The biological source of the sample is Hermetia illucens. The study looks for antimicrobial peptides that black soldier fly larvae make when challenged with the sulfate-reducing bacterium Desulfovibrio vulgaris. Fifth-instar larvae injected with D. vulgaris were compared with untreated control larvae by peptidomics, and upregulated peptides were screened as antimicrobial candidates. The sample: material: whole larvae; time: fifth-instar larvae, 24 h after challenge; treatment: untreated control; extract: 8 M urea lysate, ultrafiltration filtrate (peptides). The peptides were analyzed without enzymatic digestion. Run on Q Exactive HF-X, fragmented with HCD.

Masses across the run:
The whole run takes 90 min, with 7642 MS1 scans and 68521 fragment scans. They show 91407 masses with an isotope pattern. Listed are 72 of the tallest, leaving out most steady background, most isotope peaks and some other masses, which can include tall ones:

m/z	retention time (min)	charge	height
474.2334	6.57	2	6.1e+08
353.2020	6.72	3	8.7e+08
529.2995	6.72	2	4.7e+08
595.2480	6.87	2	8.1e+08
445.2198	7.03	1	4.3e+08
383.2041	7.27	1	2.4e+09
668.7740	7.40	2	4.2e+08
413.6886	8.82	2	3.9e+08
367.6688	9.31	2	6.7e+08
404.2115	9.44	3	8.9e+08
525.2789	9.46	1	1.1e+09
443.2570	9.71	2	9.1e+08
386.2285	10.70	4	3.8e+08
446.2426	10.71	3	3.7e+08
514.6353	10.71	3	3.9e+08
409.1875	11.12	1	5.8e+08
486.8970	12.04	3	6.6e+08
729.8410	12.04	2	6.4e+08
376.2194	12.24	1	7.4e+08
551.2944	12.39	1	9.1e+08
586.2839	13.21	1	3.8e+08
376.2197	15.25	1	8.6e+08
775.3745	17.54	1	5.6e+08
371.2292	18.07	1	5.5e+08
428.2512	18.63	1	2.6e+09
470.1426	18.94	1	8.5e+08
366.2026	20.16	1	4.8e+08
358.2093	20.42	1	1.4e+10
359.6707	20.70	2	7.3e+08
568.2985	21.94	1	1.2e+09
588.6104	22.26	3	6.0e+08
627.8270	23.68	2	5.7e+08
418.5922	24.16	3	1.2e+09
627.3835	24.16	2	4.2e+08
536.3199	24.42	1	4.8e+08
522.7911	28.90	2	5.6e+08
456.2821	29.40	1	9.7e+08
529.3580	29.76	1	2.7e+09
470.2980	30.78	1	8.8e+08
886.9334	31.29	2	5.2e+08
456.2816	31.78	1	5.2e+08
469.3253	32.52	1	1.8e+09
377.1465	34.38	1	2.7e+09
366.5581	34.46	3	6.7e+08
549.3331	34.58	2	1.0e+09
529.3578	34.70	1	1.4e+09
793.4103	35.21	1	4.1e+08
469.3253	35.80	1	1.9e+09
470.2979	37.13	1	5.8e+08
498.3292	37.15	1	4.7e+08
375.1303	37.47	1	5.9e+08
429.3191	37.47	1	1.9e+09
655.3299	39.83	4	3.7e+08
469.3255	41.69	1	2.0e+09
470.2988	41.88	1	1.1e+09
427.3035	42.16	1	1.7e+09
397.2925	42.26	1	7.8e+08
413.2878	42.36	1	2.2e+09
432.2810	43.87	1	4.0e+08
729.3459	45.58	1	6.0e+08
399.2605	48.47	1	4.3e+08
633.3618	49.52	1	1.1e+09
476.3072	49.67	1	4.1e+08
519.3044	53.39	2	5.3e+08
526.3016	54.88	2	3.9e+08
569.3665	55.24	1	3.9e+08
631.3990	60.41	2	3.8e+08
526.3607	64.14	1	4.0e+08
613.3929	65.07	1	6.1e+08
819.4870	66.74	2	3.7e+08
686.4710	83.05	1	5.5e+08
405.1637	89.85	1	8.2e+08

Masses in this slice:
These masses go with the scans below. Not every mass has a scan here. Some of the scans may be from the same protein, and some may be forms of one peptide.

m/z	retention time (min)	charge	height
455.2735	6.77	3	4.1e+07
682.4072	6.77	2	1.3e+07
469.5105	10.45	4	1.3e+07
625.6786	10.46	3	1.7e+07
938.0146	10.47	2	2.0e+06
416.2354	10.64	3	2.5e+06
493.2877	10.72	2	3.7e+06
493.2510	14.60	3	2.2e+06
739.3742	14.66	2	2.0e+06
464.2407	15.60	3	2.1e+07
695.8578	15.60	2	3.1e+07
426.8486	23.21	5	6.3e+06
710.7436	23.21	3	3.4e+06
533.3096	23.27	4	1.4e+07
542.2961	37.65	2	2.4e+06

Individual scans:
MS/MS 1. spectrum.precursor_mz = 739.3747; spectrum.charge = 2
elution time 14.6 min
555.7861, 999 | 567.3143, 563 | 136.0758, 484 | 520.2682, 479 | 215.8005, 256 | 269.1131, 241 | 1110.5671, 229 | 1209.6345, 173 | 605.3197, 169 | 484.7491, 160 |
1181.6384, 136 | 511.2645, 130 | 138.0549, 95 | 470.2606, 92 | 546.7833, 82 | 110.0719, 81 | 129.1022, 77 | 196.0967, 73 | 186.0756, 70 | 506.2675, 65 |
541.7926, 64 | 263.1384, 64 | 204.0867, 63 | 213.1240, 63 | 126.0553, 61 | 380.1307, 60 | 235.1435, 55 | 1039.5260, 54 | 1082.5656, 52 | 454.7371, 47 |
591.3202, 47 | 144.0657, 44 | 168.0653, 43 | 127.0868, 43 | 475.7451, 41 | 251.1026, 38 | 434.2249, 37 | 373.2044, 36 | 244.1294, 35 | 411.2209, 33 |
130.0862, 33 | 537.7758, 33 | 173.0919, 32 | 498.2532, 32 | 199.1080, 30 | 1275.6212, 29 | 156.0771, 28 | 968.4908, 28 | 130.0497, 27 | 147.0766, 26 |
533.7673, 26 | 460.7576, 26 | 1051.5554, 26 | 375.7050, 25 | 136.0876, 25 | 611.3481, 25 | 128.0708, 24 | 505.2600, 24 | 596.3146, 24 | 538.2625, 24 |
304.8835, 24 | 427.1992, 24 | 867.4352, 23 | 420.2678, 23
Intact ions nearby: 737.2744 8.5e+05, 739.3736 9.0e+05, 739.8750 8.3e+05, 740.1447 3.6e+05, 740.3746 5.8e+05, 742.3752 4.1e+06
Top hit: TTSHGRVGATAAVYS (99%)
From: Histone H2A (HERILL_LOCUS12911, A0A7R8V2G8)
Peak labels:
ion	m/z
imm(H)	110.0719
imm(Y)	136.0758
int AT	173.0919
int VY-CO	235.1435
int ATA	244.1294
y2-H2O	251.1026
int VY	263.1384
y2	269.1131
b9++	434.2249
b10-H2O++	475.7451
b10++	484.7491
b11-H2O++	511.2645
b11++	520.2682
b12-H2O++	546.7833
b12++	555.7861
b13-H2O++	596.3146
b13++	605.3197
b9	867.4352
b10	968.4908
b11	1039.5260
y11	1051.5554
a12	1082.5656
b12	1110.5671
a13	1181.6384
b13	1209.6345

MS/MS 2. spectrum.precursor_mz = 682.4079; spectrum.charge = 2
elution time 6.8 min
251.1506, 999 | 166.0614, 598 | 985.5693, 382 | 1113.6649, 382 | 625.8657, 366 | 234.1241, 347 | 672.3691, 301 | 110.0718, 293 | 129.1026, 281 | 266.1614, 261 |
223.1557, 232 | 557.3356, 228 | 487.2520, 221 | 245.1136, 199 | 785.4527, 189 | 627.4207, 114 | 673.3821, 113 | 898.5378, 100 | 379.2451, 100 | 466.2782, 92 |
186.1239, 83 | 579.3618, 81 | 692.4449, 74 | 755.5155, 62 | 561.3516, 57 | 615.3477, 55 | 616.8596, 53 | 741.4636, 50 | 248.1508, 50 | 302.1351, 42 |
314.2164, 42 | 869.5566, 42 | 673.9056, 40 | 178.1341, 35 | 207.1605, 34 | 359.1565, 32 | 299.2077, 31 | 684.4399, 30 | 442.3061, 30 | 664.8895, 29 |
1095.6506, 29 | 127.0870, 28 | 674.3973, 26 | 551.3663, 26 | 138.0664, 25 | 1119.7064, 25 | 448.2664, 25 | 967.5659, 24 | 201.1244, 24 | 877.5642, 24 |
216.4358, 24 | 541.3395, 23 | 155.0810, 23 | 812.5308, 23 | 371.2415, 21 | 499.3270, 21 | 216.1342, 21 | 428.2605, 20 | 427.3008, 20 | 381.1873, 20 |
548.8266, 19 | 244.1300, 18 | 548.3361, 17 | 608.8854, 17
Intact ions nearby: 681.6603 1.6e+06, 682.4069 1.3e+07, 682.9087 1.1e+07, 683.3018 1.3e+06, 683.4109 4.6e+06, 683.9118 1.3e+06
Top hit: IHKSLIGKKGGPE (99%)
From: Histone H2A (HERILL_LOCUS12911, A0A7R8V2G8)
Peak labels:
ion	m/z
imm(H)	110.0718
int GP-CO	127.0870
int GP	155.0810
int GK	186.1239
int SL	201.1244
int KS	216.1342
a2	223.1557
y2	245.1136
b2	251.1506
int HK	266.1614
int IGK	299.2077
y3	302.1351
int GKK	314.2164
y4	359.1565
int GKKG	371.2415
b3	379.2451
int IGKK	427.3008
int KSLI	442.3061
b4-H2O	448.2664
b4	466.2782
y5	487.2520
y11-H2O++	548.3361
y11-NH3++	548.8266
a5	551.3663
y11++	557.3356
b5-H2O	561.3516
b5	579.3618
b12++	608.8854
y6	615.3477
y12-H2O++	616.8596
y12++	625.8657
y7	672.3691
b6	692.4449
y8	785.4527
b8	877.5642
y9	898.5378
y10-H2O	967.5659
y10	985.5693
y11-H2O	1095.6506
y11	1113.6649
b11	1119.7064

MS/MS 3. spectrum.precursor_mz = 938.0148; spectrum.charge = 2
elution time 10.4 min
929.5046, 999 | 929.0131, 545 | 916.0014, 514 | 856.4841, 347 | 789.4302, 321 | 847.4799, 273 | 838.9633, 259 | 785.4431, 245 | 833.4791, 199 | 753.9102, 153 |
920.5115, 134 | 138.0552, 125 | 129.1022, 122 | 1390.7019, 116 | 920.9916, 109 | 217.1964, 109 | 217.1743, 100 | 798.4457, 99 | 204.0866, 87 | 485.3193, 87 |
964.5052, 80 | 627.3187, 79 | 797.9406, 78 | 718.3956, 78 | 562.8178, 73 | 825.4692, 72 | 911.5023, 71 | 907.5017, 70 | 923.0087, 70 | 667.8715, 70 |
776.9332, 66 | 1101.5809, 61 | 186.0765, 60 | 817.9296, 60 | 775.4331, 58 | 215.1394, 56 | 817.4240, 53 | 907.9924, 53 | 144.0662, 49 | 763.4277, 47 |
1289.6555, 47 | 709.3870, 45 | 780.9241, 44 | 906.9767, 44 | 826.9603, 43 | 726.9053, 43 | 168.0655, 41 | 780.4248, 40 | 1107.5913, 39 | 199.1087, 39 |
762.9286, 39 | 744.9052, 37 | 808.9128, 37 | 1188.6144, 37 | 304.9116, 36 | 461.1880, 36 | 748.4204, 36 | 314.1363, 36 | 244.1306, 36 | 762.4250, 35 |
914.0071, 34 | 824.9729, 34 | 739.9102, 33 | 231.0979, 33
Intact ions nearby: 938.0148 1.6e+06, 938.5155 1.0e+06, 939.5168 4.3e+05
Top hit: LKSRTTSHGRVGATAAVY (99%)
From: Histone H2A (HERILL_LOCUS12911, A0A7R8V2G8)
Peak labels:
ion	m/z
int ATA	244.1306
b4	485.3193
b10++	562.8178
b13-NH3++	667.8715
b14-NH3++	718.3956
b14++	726.9053
b15-NH3++	753.9102
b15++	762.4250
b15++ isotope	762.9286
b15++ 2nd isotope	763.4277
b16-NH3++	789.4302
b16++	797.9406
b16++ isotope	798.4457
y16-NH3++	808.9128
y16++	817.4240
y16++ isotope	817.9296
b17-NH3++	838.9633
b17++	847.4799
y9	907.5017
b8	911.5023
prec-H2O++	929.0131
prec-NH3++	929.5046
y11	1101.5809
b10-NH3	1107.5913
y12	1188.6144
y13	1289.6555
y14	1390.7019

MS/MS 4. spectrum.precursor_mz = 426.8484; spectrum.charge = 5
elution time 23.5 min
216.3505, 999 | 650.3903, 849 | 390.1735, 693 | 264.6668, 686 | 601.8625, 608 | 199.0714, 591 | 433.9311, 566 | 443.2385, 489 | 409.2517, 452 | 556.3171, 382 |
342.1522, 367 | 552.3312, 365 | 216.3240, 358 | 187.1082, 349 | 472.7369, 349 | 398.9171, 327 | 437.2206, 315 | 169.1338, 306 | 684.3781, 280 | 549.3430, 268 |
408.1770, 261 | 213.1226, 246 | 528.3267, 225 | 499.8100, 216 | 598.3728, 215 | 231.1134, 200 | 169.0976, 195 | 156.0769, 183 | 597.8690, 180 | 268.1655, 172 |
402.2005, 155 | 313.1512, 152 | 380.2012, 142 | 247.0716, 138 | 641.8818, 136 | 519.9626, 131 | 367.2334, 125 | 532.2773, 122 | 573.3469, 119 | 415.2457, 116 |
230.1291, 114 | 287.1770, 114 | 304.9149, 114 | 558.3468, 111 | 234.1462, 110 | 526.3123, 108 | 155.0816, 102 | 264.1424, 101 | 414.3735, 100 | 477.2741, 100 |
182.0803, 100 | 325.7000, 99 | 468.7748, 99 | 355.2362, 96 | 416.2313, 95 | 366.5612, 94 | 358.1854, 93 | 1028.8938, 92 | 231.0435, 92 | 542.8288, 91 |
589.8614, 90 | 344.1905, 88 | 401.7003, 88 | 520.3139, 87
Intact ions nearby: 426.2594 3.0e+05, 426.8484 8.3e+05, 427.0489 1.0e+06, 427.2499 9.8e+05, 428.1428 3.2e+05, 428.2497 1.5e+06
Top hit: SARAGLQFPVGRIHRHLKS (90%)
From: Histone H2A (HERILL_LOCUS12911, A0A7R8V2G8)
Peak labels:
ion	m/z
y2	234.1462
a3	287.1770
b8++	416.2313
y11+++	433.9311
b5	443.2385
a6	528.3267
y9++	552.3312
b6	556.3171
y10++	601.8625
y11-NH3++	641.8818
y11++	650.3903
b7	684.3781

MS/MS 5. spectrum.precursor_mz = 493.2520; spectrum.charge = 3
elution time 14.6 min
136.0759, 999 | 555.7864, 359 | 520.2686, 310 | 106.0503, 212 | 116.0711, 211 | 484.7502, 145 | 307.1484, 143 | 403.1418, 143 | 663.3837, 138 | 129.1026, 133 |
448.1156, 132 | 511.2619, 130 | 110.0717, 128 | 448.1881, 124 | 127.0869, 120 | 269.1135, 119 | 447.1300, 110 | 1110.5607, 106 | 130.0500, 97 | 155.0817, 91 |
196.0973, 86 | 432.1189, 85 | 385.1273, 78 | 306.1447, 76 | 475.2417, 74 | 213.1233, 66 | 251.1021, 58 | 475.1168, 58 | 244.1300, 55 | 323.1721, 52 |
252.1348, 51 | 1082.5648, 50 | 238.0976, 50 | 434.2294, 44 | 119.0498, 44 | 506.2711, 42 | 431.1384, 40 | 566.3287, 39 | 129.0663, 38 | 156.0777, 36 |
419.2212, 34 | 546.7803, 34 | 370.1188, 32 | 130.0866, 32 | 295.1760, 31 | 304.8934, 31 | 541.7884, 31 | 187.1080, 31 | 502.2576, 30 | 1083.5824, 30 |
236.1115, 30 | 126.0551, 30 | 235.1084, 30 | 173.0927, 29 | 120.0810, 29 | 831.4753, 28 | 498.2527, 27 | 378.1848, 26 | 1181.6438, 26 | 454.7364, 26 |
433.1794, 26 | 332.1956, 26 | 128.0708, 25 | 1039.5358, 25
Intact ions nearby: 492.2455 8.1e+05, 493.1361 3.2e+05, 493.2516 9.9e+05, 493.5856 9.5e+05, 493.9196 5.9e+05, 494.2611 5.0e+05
Same neutral mass as scan 1, at another charge and at about the same time. Recurring here: scan 1's b9++, b10++, b11, b11++, b12, b12++ and y2.
Top hit: TTSHGRVGATAAVYS (90%)
From: Histone H2A (HERILL_LOCUS12911, A0A7R8V2G8)
Peak labels:
ion	m/z
y1	106.0503
imm(H)	110.0717
int GA	129.0663
imm(Y)	136.0759
int AT-H2O	155.0817
int AT	173.0927
int ATA	244.1300
y2-H2O	251.1021
y2	269.1135
b9++	434.2294
b10++	484.7502
b11-H2O++	511.2619
b11++	520.2686
b12-H2O++	546.7803
b12++	555.7864
b11	1039.5358
b12	1110.5607

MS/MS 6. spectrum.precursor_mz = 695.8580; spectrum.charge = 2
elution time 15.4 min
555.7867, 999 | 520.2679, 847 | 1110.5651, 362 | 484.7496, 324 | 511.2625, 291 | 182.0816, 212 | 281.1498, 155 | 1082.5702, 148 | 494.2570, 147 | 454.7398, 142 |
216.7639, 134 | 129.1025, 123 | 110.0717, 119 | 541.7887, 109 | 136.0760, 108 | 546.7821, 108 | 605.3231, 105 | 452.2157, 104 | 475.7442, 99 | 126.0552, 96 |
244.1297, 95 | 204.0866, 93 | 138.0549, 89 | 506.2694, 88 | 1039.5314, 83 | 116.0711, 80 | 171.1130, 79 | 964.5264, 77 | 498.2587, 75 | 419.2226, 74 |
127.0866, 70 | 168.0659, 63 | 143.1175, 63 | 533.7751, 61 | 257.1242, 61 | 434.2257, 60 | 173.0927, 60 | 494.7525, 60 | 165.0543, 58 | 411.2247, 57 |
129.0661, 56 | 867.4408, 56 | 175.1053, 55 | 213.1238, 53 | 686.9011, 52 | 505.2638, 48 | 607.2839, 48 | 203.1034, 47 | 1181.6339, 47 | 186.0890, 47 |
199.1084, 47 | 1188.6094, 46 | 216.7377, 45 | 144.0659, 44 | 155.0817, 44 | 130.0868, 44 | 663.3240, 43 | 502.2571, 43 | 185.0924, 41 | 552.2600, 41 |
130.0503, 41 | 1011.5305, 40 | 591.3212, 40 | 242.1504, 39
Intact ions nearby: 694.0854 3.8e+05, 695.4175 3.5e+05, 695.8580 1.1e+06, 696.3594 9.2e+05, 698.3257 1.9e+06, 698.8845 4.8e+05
Compared with scan 5, the neutral mass is about 87.03 Da lighter. Shared peaks include scan 5's b9++, b10++, b11, b11++, b12 and b12++. Moved by the same mass: scan 5's y2 to 182.0816 (y1 here).
Top hit: TTSHGRVGATAAVY (99%)
From: Histone H2A (HERILL_LOCUS12911, A0A7R8V2G8)
Peak labels:
ion	m/z
imm(H)	110.0717
int GA	129.0661
imm(Y)	136.0760
int AV-CO	143.1175
int AT-H2O	155.0817
int AV	171.1130
int AT	173.0927
a2	175.1053
y1	182.0816
b2-H2O	185.0924
b2	203.1034
int AAV	242.1504
int ATA	244.1297
y2	281.1498
b9++	434.2257
b10-H2O++	475.7442
b10++	484.7496
b11-H2O++	511.2625
b11++	520.2679
b12-H2O++	546.7821
b12++	555.7867
b13++	605.3231
b9	867.4408
y10	964.5264
a11	1011.5305
b11	1039.5314
a12	1082.5702
b12	1110.5651
y12	1188.6094

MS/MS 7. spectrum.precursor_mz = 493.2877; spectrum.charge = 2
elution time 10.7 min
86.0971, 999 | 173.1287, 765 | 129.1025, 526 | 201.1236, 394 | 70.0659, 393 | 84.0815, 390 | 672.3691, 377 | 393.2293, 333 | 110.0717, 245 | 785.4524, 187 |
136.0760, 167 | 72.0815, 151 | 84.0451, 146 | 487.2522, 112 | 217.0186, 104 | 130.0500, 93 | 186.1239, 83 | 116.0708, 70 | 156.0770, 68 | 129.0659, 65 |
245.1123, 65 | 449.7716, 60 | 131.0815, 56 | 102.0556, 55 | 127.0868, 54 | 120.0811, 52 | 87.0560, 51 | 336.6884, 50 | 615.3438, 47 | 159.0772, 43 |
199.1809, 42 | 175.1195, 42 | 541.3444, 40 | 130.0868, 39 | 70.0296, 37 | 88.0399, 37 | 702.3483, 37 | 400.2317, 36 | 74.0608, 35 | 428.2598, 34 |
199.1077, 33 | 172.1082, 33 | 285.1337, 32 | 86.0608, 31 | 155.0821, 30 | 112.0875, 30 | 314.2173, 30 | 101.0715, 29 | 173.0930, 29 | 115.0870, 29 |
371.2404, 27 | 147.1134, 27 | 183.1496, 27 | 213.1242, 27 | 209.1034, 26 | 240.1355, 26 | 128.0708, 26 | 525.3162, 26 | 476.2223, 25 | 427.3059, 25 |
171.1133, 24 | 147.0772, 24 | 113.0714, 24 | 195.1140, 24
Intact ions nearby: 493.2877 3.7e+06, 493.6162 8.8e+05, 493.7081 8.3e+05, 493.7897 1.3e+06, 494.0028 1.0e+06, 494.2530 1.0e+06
Compared with scan 2, the neutral mass is about 378.24 Da lighter. Shared peaks include that scan's y2, y5, y6, y7 and y8. Shifted by that mass: scan 2's b5 to 201.1236 (b2 here).
Top hit: SLIGKKGGPE (98%)
From: Histone H2A (HERILL_LOCUS12911, A0A7R8V2G8)
Peak labels:
ion	m/z
imm(P)	70.0659
imm(E-H2O)	84.0451
imm(K-NH3)	84.0815
imm(L/I)	86.0971
imm(E)	102.0556
int GP-CO	127.0868
y1-H2O	130.0500
int GP	155.0821
int IG	171.1133
a2	173.1287
int GK	186.1239
b2	201.1236
y2	245.1123
b6++	314.2173
y7++	336.6884
int GKKG	371.2404
y8++	393.2293
int IGKK	427.3059
y9++	449.7716
y5	487.2522
y6	615.3438
y7	672.3691
y8	785.4524

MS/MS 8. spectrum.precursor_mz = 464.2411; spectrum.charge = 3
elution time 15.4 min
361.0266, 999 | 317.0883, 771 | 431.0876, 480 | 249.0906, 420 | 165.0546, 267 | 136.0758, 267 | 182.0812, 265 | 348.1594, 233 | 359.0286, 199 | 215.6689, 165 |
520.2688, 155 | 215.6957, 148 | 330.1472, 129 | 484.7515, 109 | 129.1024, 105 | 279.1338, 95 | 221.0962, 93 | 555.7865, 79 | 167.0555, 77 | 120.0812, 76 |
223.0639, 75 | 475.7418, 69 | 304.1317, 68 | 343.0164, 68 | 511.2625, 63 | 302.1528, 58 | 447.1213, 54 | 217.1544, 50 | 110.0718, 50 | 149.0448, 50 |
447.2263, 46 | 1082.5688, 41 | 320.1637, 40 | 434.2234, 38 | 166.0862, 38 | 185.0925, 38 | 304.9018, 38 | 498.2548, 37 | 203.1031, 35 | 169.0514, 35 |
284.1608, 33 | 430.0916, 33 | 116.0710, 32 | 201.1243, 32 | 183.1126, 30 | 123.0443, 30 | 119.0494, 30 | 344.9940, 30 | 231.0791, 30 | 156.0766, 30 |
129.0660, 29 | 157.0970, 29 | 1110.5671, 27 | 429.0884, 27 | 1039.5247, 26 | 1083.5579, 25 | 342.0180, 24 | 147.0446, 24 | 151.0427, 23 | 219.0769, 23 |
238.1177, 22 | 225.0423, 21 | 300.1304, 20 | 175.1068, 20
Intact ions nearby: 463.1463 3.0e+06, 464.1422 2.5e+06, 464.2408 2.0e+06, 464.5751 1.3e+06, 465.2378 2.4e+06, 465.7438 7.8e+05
Same neutral mass as scan 6, at another charge and at about the same time. Recurring here: scan 6's b2, b9++, b10++, b11, b11++, b12, b12++ and y1.
Top hit: TTSHGRVGATAAVY (90%)
From: Histone H2A (HERILL_LOCUS12911, A0A7R8V2G8)
Peak labels:
ion	m/z
imm(H)	110.0718
imm(Y)	136.0758
a2	175.1068
y1	182.0812
b2-H2O	185.0925
b2	203.1031
b9++	434.2234
b10-H2O++	475.7418
b10++	484.7515
b11-H2O++	511.2625
b11++	520.2688
b12++	555.7865
b11	1039.5247
a12	1082.5688
b12	1110.5671

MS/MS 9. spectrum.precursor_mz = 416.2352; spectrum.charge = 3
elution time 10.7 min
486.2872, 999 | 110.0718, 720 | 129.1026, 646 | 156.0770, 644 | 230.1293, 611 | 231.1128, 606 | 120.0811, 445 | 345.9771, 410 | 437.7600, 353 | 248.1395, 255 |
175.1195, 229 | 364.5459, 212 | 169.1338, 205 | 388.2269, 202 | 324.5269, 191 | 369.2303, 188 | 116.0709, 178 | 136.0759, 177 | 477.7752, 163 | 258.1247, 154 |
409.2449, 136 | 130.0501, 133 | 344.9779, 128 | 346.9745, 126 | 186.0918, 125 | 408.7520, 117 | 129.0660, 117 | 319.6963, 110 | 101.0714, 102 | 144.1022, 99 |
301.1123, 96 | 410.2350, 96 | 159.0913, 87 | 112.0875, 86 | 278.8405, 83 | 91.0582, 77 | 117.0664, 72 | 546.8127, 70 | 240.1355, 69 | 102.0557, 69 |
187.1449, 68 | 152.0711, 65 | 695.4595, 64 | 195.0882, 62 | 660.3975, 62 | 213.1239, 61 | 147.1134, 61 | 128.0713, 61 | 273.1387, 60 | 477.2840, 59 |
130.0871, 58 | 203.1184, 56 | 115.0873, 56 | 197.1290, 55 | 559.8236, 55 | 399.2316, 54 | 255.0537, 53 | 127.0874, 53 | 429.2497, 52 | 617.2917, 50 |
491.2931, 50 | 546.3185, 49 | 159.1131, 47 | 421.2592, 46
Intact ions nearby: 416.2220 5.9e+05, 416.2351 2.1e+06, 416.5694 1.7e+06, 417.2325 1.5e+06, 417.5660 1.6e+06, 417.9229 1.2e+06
Top hit: QFPVGRIHRH (95%)
From: Histone H2A (HERILL_LOCUS12911, A0A7R8V2G8)
Peak labels:
ion	m/z
a1	101.0714
imm(H)	110.0718
imm(R-NH3)	112.0875
imm(F)	120.0811
y1	156.0770
a2	248.1395
b2-H2O	258.1247
y8+++	324.5269
y6++	388.2269
prec-H2O+++	410.2350
y7-NH3++	429.2497
y7++	437.7600
y8-NH3++	477.7752
y8++	486.2872
b9++	546.3185
y9++	559.8236
int PVGRIH	660.3975

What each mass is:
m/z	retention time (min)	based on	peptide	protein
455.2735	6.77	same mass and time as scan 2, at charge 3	IHKSLIGKKGGPE	Histone H2A (A0A7R8V2G8)
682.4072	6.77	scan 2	IHKSLIGKKGGPE	Histone H2A (A0A7R8V2G8)
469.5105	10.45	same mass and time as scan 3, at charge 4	LKSRTTSHGRVGATAAVY	Histone H2A (A0A7R8V2G8)
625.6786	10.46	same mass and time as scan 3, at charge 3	LKSRTTSHGRVGATAAVY	Histone H2A (A0A7R8V2G8)
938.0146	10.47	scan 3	LKSRTTSHGRVGATAAVY	Histone H2A (A0A7R8V2G8)
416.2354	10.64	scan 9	QFPVGRIHRH	Histone H2A (A0A7R8V2G8)
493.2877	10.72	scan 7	SLIGKKGGPE	Histone H2A (A0A7R8V2G8)
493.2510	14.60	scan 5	TTSHGRVGATAAVYS	Histone H2A (A0A7R8V2G8)
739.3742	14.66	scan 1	TTSHGRVGATAAVYS	Histone H2A (A0A7R8V2G8)
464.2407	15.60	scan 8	TTSHGRVGATAAVY	Histone H2A (A0A7R8V2G8)
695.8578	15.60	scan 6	TTSHGRVGATAAVY	Histone H2A (A0A7R8V2G8)
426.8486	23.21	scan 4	SARAGLQFPVGRIHRHLKS	Histone H2A (A0A7R8V2G8)
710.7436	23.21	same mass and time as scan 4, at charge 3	SARAGLQFPVGRIHRHLKS	Histone H2A (A0A7R8V2G8)
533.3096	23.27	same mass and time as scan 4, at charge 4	SARAGLQFPVGRIHRHLKS	Histone H2A (A0A7R8V2G8)
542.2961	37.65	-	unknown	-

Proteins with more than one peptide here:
- Scans 1, 2, 3, 4, 5, 6, 7, 8 and 9: 7 peptides of Histone H2A (HERILL_LOCUS12911, A0A7R8V2G8). These scans cover residues 21-55 and 114-126 of its 126 residues.